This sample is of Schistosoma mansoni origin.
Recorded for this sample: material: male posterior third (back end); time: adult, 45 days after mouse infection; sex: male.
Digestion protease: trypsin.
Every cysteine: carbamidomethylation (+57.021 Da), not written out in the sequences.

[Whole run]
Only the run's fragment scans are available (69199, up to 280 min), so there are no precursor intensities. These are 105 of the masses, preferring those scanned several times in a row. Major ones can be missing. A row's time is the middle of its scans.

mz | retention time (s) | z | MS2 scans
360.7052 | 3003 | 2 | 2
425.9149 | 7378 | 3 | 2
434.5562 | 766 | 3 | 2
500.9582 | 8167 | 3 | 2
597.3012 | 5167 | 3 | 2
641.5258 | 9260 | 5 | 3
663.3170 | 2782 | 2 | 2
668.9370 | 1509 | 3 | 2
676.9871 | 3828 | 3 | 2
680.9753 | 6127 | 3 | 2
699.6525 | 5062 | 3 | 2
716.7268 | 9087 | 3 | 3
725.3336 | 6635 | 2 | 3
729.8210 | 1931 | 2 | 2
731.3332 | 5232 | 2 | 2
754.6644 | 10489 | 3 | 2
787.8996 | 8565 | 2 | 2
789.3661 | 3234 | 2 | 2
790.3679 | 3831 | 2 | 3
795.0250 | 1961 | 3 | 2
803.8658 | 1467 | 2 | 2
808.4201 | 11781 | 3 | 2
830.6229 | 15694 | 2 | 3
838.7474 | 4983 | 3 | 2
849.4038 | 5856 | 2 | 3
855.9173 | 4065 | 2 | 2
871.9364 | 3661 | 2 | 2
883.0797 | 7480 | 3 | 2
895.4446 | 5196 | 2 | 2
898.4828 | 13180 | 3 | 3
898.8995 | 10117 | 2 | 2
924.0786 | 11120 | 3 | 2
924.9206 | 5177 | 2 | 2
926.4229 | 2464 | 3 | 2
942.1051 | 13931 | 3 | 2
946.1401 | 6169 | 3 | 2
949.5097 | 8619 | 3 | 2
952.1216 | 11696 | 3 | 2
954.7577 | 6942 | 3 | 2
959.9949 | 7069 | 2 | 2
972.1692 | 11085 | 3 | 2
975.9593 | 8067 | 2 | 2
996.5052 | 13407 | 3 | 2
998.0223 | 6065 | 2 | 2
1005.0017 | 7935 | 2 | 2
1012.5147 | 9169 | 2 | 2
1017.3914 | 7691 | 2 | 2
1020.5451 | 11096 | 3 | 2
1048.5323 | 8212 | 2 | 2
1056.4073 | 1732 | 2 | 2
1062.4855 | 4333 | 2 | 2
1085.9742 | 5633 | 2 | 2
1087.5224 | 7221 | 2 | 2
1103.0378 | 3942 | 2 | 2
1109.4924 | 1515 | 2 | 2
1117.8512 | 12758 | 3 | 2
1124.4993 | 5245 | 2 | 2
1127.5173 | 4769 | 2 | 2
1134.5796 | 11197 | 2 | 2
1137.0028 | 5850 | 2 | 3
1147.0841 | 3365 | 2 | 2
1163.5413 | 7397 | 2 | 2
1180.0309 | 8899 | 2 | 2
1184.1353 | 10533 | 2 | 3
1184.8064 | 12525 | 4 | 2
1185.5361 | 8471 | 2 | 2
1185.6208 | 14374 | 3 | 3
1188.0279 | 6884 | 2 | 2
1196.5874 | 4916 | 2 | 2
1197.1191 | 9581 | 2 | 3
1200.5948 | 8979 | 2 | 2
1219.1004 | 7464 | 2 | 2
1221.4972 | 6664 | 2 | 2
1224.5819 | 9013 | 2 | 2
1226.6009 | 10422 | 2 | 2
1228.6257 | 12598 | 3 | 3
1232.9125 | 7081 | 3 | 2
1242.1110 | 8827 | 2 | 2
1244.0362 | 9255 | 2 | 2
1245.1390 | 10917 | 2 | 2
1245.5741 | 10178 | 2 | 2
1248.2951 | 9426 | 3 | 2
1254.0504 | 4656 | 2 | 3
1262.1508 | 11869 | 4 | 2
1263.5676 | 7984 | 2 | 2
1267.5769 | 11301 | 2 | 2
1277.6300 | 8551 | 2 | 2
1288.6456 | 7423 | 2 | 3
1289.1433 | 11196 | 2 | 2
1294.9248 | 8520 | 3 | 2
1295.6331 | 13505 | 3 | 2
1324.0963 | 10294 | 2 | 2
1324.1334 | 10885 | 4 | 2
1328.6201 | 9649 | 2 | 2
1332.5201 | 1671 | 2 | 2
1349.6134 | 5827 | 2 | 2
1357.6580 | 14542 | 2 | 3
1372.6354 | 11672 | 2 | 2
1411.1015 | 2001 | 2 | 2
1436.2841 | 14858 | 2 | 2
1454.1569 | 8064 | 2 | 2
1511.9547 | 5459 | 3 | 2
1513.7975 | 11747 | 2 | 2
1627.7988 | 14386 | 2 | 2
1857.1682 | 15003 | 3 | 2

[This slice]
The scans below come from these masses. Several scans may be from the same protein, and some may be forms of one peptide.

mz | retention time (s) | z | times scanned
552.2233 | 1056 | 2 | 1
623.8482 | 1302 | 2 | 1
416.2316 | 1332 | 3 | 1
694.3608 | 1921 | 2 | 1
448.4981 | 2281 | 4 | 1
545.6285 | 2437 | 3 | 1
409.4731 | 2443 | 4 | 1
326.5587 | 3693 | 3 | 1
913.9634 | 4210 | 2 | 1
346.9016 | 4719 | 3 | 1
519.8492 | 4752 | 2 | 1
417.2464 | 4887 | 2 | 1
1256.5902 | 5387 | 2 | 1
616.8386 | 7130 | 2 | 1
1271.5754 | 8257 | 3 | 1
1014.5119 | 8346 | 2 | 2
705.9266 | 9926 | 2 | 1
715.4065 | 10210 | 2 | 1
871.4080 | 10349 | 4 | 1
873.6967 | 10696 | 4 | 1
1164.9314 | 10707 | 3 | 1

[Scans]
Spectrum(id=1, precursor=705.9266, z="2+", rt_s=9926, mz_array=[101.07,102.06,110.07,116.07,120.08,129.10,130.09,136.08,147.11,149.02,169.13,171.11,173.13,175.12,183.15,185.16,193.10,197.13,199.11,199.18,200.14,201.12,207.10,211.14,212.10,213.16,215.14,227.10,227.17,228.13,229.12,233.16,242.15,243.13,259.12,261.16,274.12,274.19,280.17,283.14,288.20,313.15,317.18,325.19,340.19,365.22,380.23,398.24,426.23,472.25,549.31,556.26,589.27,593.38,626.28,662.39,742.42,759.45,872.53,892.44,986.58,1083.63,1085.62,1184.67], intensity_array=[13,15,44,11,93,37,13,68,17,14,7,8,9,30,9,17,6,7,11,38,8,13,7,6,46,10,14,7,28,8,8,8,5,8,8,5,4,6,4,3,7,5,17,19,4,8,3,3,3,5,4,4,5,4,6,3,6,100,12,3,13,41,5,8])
Match: LLTPNIPLNFLR (0.99)
Ions assigned: y1 (175.12), y2 (288.20), y4 (549.31), y5 (662.39), y6 (759.45), y6(2+) (380.23), y7 (872.53), y8 (986.58), y9 (1083.63), y10 (1184.67), b2 (227.17), y6-17 (742.42), a2 (199.18), int TPN (313.15), int PNI (325.19), int LTPN (426.23), int PLNF (472.25), F immonium (120.08)

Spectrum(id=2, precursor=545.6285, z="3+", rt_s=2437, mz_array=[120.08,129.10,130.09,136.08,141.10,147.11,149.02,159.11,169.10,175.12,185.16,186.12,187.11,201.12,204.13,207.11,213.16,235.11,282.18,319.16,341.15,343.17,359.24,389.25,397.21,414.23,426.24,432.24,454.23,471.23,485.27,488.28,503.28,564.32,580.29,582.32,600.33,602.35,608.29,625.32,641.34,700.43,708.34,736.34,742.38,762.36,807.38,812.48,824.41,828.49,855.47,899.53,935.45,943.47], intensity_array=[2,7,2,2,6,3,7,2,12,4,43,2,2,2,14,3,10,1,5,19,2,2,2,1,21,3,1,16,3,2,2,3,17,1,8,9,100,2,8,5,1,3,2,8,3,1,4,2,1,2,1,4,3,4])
Match: ARDQHQAQVIEALR (0.90)
Ions assigned: y1 (175.12), y3 (359.24), y4 (488.28), y6 (700.43), y7 (828.49), y8 (899.53), b3 (343.17), b4 (471.23), b5 (608.29), b6 (736.34), b7 (807.38), b8 (935.45), a5 (580.29)

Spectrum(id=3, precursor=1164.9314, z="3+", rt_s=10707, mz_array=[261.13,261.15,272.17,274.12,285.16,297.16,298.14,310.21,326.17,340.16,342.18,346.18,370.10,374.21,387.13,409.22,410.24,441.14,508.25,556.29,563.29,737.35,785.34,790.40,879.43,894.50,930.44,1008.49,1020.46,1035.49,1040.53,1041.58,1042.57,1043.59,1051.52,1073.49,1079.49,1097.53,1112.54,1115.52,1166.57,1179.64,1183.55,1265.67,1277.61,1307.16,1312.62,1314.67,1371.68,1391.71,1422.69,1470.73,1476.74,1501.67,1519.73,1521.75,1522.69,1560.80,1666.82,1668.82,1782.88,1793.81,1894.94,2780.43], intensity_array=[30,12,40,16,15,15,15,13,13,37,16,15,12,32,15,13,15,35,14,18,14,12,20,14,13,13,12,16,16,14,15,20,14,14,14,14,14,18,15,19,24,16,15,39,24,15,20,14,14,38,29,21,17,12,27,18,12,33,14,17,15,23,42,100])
Match: AVGNIVTGSDQQTQVVLDCGALSHFASLLTHPR selected as M+1 (0.70); else AVGNIVTGSDQQTQ[+0.9840]VVLDCGALSHFASLLTHPR (0.05); else AVGNIVTGSDQ[+0.9840]QTQVVLDCGALSHFASLLTHPR (0.05); else AVGNIVTGSDQQ[+0.9840]TQVVLDCGALSHFASLLTHPR (0.05)
The 1 Da shift has two readings: isotope or deamidation.
Ions assigned (first sequence): y2 (272.17), y3 (409.22), y8 (894.50), y9 (1041.58), y11 (1265.67), y15 (1666.82), y17 (1894.94), y25 (2780.43), b4 (342.18), int GNI (285.16)

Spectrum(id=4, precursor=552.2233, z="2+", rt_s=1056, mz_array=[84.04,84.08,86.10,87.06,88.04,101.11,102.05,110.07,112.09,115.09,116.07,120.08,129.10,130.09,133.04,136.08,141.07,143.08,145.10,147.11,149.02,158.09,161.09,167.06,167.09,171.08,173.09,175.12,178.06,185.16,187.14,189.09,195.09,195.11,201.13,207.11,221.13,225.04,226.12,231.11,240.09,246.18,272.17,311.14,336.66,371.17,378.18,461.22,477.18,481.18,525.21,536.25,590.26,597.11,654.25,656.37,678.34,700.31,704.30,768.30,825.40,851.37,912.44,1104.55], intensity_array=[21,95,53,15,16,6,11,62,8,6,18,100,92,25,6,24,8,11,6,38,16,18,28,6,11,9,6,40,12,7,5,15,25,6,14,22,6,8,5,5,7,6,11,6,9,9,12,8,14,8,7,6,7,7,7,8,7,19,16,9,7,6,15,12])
Match: TSFNEM[+15.9949]CAK (0.90)
Ions assigned: y1 (147.11), y3 (378.18), y4 (525.21), y5 (654.25), y6 (768.30), b2 (189.09), y1-18 (129.10), y1-17 (130.09), y4-64 (461.22), y5-64 (590.26), y6-64 (704.30), y7-64 (851.37), b2-18 (171.08), a2 (161.09), E-18 immonium (84.04), K-17 immonium (84.08), N immonium (87.06), K immonium (101.11), E immonium (102.05), F immonium (120.08), C(cam) immonium (133.04)

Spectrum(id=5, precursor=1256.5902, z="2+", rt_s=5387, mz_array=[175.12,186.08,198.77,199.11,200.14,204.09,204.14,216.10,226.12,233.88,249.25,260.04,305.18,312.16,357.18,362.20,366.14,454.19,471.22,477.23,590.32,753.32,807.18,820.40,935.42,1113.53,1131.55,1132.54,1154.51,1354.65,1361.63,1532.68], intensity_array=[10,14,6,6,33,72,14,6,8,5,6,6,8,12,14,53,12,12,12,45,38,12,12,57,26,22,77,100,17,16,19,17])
Match: NIPTGTNGPQTANDPVDTEIDGTGK (0.90)
Ions assigned: y2 (204.14), y3 (305.18), y4 (362.20), y5 (477.23), y6 (590.32), y8 (820.40), y9 (935.42), y11 (1131.55), y11-18 (1113.53), a2 (200.14), int PT (199.11), int TN (216.10), int PQ (226.12), int DPV (312.16), int PTGT (357.18), int PTGTN (471.22)

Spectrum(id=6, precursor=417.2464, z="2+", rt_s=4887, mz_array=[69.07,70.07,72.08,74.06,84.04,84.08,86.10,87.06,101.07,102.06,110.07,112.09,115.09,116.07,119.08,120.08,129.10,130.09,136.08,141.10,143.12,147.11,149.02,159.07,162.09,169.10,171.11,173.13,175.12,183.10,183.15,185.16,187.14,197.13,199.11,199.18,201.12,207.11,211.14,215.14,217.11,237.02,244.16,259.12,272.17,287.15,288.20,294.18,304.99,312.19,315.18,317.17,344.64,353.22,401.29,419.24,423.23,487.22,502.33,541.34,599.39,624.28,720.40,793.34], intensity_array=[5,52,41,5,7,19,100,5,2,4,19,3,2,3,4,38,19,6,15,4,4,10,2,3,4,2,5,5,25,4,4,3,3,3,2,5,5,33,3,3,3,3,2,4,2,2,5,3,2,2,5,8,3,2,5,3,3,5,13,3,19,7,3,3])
Match: SFPTLLR (0.80)
Ions assigned: y1 (175.12), y2 (288.20), y3 (401.29), y4 (502.33), y5 (599.39), a2 (207.11), int PT-28 (171.11), int TL-28 (187.14), int TL-18 (197.13), int PT (199.11), int TL (215.14), int PTL-18 (294.18), int PTL (312.19), P immonium (70.07), T immonium (74.06), L/I immonium (86.10), R-17 immonium (112.09), F immonium (120.08)

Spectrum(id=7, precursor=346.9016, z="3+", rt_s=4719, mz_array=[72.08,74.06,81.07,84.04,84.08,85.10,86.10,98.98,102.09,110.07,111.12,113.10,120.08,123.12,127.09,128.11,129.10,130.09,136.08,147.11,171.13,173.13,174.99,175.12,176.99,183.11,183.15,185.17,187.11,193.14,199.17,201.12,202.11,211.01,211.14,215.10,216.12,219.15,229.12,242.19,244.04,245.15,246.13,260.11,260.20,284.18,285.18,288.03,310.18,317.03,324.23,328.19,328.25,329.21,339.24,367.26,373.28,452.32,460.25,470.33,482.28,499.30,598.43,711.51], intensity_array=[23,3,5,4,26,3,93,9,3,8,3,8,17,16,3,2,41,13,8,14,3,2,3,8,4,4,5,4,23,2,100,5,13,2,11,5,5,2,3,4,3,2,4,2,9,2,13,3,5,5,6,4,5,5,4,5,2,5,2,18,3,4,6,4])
Match: LDVIKPLLK (0.99)
Ions assigned: y1 (147.11), y1(2+) (74.06), y2 (260.20), y3 (373.28), y4 (470.33), y5 (598.43), y6 (711.51), b2 (229.12), b3 (328.19), b5(2+) (285.18), y1-18 (129.10), y1-17 (130.09), y2-18 (242.19), y4-18 (452.32), b3-18 (310.18), a2 (201.12), int PLL (324.23), int IKP (339.24), V immonium (72.08), K-17 immonium (84.08), L/I immonium (86.10)

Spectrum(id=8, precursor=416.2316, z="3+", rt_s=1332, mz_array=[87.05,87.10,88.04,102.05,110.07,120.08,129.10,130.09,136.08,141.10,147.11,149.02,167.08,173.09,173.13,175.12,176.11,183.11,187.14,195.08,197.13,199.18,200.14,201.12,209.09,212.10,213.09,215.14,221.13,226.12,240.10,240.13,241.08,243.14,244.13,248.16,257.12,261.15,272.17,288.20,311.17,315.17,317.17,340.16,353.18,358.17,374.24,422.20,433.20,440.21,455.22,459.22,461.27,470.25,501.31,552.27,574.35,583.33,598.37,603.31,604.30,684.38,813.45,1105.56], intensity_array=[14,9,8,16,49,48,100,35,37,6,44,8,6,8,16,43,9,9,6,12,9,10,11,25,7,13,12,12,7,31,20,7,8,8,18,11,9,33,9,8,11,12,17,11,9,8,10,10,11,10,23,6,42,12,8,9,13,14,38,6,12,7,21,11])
Match: NKDPPPPAAAIR (0.90)
Ions assigned: y1 (175.12), y2 (288.20), y5 (501.31), y6 (598.37), b2 (243.14), b3 (358.17), b4 (455.22), b5 (552.27), b2-17 (226.12), b3-18 (340.16), a1 (87.05), D immonium (88.04)

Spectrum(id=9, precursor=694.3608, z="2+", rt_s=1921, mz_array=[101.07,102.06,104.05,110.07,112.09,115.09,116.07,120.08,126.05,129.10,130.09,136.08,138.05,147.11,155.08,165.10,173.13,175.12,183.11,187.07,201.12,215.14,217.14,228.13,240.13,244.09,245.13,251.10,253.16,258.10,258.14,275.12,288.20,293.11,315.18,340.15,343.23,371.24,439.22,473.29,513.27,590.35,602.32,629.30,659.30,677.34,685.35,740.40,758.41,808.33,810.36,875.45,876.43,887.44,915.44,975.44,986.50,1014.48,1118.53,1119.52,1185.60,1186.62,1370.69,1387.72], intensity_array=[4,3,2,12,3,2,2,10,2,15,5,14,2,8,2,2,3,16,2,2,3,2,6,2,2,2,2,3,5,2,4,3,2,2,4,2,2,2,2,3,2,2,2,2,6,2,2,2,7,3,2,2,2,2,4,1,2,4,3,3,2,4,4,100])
Match: LRNECLEVQAR (0.90)
Ions assigned: y1 (175.12), y4 (473.29), y5 (602.32), y7 (875.45), y9 (1118.53), b4 (513.27), b7 (915.44), y10-17(2+) (629.30), b2-17 (253.16), a7 (887.44), precursor-18(2+) (685.35), precursor (1387.72), Q immonium (101.07), E immonium (102.06), R-17 immonium (112.09)

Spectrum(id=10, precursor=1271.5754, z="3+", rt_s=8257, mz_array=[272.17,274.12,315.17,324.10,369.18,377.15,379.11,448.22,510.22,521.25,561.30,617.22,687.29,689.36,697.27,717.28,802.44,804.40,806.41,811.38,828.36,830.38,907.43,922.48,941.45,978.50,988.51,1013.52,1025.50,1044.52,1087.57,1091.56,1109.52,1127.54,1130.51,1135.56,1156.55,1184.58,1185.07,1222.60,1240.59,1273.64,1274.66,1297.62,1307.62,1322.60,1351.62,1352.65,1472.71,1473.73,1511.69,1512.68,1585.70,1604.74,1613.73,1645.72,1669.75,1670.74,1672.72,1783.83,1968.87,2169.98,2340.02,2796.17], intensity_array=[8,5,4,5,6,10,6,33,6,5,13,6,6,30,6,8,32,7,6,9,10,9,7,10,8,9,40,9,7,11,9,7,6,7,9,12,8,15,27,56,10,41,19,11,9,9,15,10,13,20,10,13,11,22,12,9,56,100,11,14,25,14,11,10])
Match: unknown

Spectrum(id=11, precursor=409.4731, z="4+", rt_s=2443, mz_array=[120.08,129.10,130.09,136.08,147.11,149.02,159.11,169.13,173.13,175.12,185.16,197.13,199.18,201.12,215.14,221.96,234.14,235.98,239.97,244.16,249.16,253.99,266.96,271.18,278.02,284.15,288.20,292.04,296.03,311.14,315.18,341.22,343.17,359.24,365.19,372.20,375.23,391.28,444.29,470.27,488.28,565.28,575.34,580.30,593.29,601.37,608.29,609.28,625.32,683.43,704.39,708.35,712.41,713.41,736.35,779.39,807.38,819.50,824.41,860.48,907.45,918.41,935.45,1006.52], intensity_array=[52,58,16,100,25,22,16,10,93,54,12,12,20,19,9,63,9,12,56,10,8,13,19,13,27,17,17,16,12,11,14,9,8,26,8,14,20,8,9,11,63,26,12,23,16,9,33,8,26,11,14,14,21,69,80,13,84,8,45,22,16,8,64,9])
Same neutral mass as scan 2, in a different charge state and at about the same time. The peaks in common include that scan's b3, b5, b6, b7, b8, y1, y3 and y4.
Match: ARDQHQAQVIEALR (0.99)
Ions assigned: y1 (175.12), y2 (288.20), y3 (359.24), y4 (488.28), y5 (601.37), b3 (343.17), b5 (608.29), b6 (736.35), b7 (807.38), b8 (935.45), y2-17 (271.18), y4-18 (470.27), b8-17 (918.41), a3 (315.18), a6 (708.35), a7 (779.39), a8 (907.45), int QVI (341.22)

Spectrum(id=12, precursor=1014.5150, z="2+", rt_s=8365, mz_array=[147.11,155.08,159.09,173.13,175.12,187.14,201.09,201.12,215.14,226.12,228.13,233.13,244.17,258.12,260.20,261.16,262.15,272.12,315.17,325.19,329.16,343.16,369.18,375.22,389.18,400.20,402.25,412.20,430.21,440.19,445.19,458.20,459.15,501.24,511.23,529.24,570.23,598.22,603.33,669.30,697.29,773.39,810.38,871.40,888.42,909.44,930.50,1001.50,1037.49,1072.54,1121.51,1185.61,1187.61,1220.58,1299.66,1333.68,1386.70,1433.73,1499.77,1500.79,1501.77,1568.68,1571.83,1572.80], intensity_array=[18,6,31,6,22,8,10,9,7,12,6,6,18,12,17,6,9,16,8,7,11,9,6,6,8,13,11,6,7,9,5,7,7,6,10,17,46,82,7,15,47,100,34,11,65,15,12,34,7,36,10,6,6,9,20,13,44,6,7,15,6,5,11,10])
Match: EAAWAISNLAIN[+0.9840]GNAEQVR (0.99)
Ions assigned: y1 (175.12), y3 (402.25), y7 (773.39), y8 (888.42), y9 (1001.50), y10 (1072.54), y11 (1185.61), y12 (1299.66), y13 (1386.70), y14 (1499.77), b2 (201.09), b3 (272.12), b4 (458.20), b5 (529.24), y8-17 (871.40), b4-18 (440.19), b5-18 (511.23), a4 (430.21), a5 (501.24), int IS-28 (173.13), int IS (201.12), int NL (228.13), int AW (258.12), int ISN (315.17), int AAW (329.16), int AAWA (400.20), W immonium (159.09)

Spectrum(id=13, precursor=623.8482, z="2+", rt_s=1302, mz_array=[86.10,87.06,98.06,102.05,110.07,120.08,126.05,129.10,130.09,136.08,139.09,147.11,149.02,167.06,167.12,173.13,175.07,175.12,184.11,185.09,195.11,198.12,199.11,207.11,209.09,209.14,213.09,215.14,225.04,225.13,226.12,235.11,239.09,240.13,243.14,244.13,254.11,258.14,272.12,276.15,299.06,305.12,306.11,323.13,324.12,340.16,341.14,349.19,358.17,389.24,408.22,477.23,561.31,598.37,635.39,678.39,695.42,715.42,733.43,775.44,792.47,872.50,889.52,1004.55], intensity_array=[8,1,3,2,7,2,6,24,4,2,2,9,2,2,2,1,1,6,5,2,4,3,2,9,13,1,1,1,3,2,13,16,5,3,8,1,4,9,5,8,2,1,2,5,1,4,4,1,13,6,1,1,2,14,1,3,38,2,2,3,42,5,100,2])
The same neutral mass as scan 8, in a different charge state and at about the same time. The peaks in common include that scan's b2, b3, y1 and y6.
Match: NKDPPPPAAAIR (0.99)
Ions assigned: y1 (175.12), y6 (598.37), y7 (695.42), y8 (792.47), y9 (889.52), y10 (1004.55), b2 (243.14), b3 (358.17), y7-17 (678.39), y8-17 (775.44), y9-17 (872.50), b2-18 (225.13), b2-17 (226.12), b3-18 (340.16), b3-17 (341.14), a1 (87.06), int PP-28 (167.12), int DP-28 (185.09), int PP (195.11), int DP (213.09), int PAA (240.13), int KD (244.13), int PPAAA (408.22), L/I immonium (86.10)

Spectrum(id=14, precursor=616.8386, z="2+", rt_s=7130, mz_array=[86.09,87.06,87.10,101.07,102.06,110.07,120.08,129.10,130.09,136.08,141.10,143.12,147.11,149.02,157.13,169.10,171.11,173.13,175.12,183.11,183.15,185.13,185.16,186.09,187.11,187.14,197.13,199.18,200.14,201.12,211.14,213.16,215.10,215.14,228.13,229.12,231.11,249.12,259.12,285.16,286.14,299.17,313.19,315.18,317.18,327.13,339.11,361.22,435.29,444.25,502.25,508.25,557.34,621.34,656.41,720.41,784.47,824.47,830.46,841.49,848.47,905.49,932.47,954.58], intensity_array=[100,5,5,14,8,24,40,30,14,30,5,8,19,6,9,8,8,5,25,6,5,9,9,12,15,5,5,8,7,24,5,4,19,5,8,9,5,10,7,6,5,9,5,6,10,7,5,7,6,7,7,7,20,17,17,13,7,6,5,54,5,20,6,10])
Match: VDIGQVIM[+15.9949]SVR (0.99)
Ions assigned: y1 (175.12), y3 (361.22), y4 (508.25), y5 (621.34), y6 (720.41), y7 (848.47), y8 (905.49), b2 (215.10), y4-64 (444.25), y5-64 (557.34), y6-64 (656.41), y7-64 (784.47), y7-18 (830.46), y8-64 (841.49), y9-64 (954.58), a2 (187.11), Q immonium (101.07)

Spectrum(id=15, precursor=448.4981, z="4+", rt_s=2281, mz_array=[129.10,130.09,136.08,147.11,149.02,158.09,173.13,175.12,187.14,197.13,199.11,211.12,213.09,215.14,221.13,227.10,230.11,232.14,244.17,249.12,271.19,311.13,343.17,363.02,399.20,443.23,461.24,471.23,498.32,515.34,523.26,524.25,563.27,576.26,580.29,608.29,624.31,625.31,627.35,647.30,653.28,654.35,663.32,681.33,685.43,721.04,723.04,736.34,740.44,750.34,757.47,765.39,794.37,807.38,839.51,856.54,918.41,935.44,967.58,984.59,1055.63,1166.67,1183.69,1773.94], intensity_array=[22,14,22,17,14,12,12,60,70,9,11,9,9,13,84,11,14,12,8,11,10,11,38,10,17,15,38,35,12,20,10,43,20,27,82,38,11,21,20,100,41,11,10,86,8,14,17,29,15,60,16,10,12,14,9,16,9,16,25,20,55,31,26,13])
Against scan 2, this peptide measures about 156.10 Da heavier. The peaks in common include that scan's b3, b4, b5, b8 and y1. Moved by the same mass: scan 2's y3 to 515.34 (y4 here), y6 to 856.54 (y7 here), y7 to 984.59 (y8 here), y8 to 1055.63 (y9 here).
Match: ARDQHQAQVIEALRR (0.98)
Ions assigned: y1 (175.12), y4 (515.34), y6 (757.47), y7 (856.54), y8 (984.59), y9 (1055.63), y10 (1183.69), b3 (343.17), b4 (471.23), b5 (608.29), b8 (935.44), y1-17 (158.09), y4-17 (498.32), y5-17 (627.35), y6-17 (740.44), y7-17 (839.51), y10-17 (1166.67), b2-17 (211.12), b8-17 (918.41), a4 (443.23), a5 (580.29)

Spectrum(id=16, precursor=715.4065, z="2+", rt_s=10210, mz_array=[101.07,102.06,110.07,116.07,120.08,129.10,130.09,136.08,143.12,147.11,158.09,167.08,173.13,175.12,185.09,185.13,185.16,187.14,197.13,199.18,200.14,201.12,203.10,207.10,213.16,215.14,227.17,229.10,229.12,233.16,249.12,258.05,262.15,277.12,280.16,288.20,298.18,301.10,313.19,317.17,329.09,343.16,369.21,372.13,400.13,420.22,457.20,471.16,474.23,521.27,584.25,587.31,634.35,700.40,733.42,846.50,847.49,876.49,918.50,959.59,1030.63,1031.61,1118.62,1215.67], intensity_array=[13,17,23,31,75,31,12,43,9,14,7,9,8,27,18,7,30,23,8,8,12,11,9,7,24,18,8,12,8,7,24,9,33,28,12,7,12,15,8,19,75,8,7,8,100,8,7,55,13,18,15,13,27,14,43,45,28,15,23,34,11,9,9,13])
Match: TLPSLAFLLPDSR (0.99)
Ions assigned: y1 (175.12), y2 (262.15), y4 (474.23), y5 (587.31), y6 (700.40), y8 (918.50), y10 (1118.62), y11 (1215.67), b2 (215.14), y1-17 (158.09), y4-17 (457.20), b2-18 (197.13), a2 (187.14), int LPS-18 (280.16), int LPS (298.18), int PSLA (369.21), F immonium (120.08)

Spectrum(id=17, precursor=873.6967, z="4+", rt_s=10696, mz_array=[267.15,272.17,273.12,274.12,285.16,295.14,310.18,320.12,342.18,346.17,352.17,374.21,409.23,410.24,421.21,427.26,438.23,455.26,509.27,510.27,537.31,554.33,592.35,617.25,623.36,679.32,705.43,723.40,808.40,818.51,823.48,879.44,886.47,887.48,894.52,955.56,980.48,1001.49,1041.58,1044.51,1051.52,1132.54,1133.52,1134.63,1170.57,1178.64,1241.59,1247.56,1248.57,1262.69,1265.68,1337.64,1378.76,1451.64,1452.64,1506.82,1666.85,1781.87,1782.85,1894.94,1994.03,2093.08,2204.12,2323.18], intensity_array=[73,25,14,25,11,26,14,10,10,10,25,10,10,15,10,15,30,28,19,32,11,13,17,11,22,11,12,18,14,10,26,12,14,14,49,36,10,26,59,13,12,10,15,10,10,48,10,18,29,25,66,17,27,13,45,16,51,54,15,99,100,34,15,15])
Match: AVGNIVTGSDQQTQVVLDCGALSHFASLLTHPR (0.99)
Ions assigned: y2 (272.17), y3 (409.23), y4 (510.27), y5 (623.36), y7 (823.48), y8 (894.52), y9 (1041.58), y10 (1178.64), y11 (1265.68), y12 (1378.76), y14 (1506.82), y15 (1666.85), y16 (1781.87), y17 (1894.94), y18 (1994.03), y19 (2093.08), b4 (342.18), b5 (455.26), b6 (554.33), b12 (1170.57), y20-17 (2204.12), b5-17 (438.23), b6-17 (537.31), a5 (427.26), int GNI (285.16)

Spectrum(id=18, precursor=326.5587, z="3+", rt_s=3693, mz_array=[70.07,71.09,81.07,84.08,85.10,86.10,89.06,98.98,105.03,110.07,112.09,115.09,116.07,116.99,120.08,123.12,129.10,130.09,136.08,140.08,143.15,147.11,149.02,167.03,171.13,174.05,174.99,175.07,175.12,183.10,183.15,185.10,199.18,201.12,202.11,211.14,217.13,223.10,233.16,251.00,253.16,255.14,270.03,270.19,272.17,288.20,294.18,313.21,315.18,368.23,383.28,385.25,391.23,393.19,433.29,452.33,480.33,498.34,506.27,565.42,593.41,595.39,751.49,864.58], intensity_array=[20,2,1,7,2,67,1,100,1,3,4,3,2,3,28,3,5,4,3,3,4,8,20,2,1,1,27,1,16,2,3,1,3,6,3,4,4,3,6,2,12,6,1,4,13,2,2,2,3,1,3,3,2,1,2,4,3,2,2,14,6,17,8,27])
Match: LLRPLLPR (0.99)
Ions assigned: y1 (175.12), y2 (272.17), y3 (385.25), y4 (498.34), y5 (595.39), y6 (751.49), y7 (864.58), b3 (383.28), b4 (480.33), b5 (593.41), y2-17 (255.14), b5-18(2+) (288.20), a2 (199.18), a4 (452.33), a5 (565.42), P immonium (70.07), L/I immonium (86.10), R-17 immonium (112.09)

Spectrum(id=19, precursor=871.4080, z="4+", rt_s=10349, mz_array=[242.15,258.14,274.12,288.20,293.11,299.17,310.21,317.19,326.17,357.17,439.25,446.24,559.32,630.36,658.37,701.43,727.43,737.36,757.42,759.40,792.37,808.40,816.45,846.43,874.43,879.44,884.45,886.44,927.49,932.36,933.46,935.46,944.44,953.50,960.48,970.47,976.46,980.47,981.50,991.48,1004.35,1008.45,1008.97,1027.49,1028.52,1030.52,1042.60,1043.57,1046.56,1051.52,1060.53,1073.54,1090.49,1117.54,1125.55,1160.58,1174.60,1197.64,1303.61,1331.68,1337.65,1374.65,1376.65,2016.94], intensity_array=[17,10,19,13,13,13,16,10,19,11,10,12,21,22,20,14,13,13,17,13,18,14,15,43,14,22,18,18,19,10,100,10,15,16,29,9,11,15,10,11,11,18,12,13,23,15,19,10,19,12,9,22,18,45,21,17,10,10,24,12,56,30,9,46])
Match: KAN[+0.9840]VEEFPLCVHM[+15.9949]ISDEYEQLSSEALEAAR (0.50); else KAN[+0.9840]VEEFP[+15.9949]LCVHMISDEYEQLSSEALEAAR (0.10); else KANVEEFPLCVHM[+15.9949]ISDEYEQLSSEALEAAR selected as M+1 (0.05)
Ions assigned (first sequence): y3 (317.19), y4 (446.24), y5 (559.32), y6 (630.36), y7 (759.40), y8 (846.43), y9 (933.46), y10 (1046.56), y11 (1174.60), b16(2+) (944.44), b17 (2016.94), b17(2+) (1008.97), b18(2+) (1090.49)

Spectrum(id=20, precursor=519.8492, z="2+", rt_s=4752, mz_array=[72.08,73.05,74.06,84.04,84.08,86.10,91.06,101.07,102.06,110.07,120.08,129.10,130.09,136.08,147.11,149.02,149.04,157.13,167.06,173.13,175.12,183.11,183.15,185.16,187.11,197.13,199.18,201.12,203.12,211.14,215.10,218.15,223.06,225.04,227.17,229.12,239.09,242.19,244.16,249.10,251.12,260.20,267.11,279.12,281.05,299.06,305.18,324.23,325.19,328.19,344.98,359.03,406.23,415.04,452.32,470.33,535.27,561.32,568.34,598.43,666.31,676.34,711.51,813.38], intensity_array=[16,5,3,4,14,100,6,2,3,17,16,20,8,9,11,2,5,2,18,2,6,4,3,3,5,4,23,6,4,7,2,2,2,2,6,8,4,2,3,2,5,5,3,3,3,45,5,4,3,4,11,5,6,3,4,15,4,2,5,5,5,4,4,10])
The same neutral mass as scan 7, at another charge. The peaks in common include that scan's b2, b3, y1, y2, y4, y5 and y6.
Match: LDVIKPLLK (0.99)
Ions assigned: y1 (147.11), y2 (260.20), y4 (470.33), y5 (598.43), y6 (711.51), b2 (229.12), b3 (328.19), y1-18 (129.10), y1-17 (130.09), y2-18 (242.19), y4-18 (452.32), a2 (201.12), int PLL (324.23), V immonium (72.08), K-17 immonium (84.08), L/I immonium (86.10)
Probable second peptide in the scan: LLFMETSAK, charge 2, m/z 520.28; its peaks: y2 (218.15), b2 (227.17), y3 (305.18), y4 (406.23), y5 (535.27), y6 (666.31), y7 (813.38)

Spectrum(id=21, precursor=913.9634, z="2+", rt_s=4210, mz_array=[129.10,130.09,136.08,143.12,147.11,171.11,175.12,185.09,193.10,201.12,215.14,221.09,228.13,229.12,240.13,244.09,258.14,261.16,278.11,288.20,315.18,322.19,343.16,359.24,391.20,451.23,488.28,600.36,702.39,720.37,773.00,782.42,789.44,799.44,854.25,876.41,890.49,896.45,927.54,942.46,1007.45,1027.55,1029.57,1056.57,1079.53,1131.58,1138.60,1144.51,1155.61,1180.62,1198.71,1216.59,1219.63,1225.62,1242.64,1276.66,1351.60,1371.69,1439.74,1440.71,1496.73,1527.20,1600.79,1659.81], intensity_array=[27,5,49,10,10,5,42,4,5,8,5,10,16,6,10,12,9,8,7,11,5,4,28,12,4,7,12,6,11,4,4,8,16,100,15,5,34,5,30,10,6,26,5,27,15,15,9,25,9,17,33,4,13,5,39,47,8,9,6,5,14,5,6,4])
Match: VQDLESQHTSTLEALR (0.99)
Ions assigned: y1 (175.12), y2 (288.20), y3 (359.24), y4 (488.28), y7 (789.44), y8 (890.49), y9 (1027.55), y10 (1155.61), y11 (1242.64), y12 (1371.69), b2 (228.13), b3 (343.16), y10-17 (1138.60), y11-17 (1225.62)

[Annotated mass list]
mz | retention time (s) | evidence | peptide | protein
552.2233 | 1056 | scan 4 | TSFNEM[+15.9949]CAK | 60S ribosomal protein L10, putative (G4M0K4)
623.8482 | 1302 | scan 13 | NKDPPPPAAAIR | Importin subunit alpha (G4LY37)
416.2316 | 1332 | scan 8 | NKDPPPPAAAIR | Importin subunit alpha (G4LY37)
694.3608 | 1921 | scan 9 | LRNECLEVQAR | Tropomyosin, putative (G4LV43)
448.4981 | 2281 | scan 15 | ARDQHQAQVIEALRR | 60S ribosomal protein L10, putative (G4M0K4)
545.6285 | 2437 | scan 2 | ARDQHQAQVIEALR | 60S ribosomal protein L10, putative (G4M0K4)
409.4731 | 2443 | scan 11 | ARDQHQAQVIEALR | 60S ribosomal protein L10, putative (G4M0K4)
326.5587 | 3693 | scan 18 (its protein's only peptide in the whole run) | LLRPLLPR | Endoplasmic reticulum junction formation protein lunapark (A0A5K4FA33) (rests on one peptide)
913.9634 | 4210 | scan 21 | VQDLESQHTSTLEALR | Tropomyosin, putative (G4LV43)
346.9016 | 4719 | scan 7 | LDVIKPLLK | Importin subunit alpha (G4LY37)
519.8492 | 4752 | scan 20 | LDVIKPLLK | Importin subunit alpha (G4LY37)
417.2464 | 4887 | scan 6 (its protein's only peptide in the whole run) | SFPTLLR (uncertain) | 28S ribosomal protein S28, mitochondrial (A0A3Q0KQD1), if the peptide is right (rests on one peptide)
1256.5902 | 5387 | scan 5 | NIPTGTNGPQTANDPVDTEIDGTGK | Importin subunit alpha (G4LY37)
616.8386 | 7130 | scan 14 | VDIGQVIM[+15.9949]SVR | 60S ribosomal protein L10, putative (G4M0K4)
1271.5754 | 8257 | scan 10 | unassigned | -
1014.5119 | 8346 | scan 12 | EAAWAISNLAIN[+0.9840]GNAEQVR | Importin subunit alpha (G4LY37)
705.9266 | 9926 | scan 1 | LLTPNIPLNFLR | Importin subunit alpha (G4LY37)
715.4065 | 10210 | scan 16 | TLPSLAFLLPDSR | Phosphatidylcholine-sterol acyltransferase (Lecithin-cholesterol acyltransferase)/ Phospholipase A (A0A3Q0KSH1)
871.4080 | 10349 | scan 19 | KAN[+0.9840]VEEFPLCVHM[+15.9949]ISDEYEQLSSEALEAAR (uncertain) | 60S ribosomal protein L10, putative (G4M0K4), if the peptide is right
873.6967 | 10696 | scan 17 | AVGNIVTGSDQQTQVVLDCGALSHFASLLTHPR | Importin subunit alpha (G4LY37)
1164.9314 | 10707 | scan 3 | AVGNIVTGSDQQTQVVLDCGALSHFASLLTHPR selected as M+1 (uncertain) | Importin subunit alpha (G4LY37)

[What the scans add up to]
- Scans 1, 3, 5, 7, 8, 12, 13, 17 and 20: 6 peptides of Importin subunit alpha (G4LY37). These scans cover residues 47-71, 201-221, 233-244, 310-342 and 390-408 of its 537 residues.
- Scans 2, 4, 11, 14 and 15: 4 peptides of 60S ribosomal protein L10, putative (G4M0K4). These scans cover residues 129-154 and 179-187 of its 221 residues. Scan 19 may belong here too.
- Scans 9 and 21: 2 peptides of Tropomyosin, putative (G4LV43). These scans cover residues 109-119 and 148-163 of its 241 residues.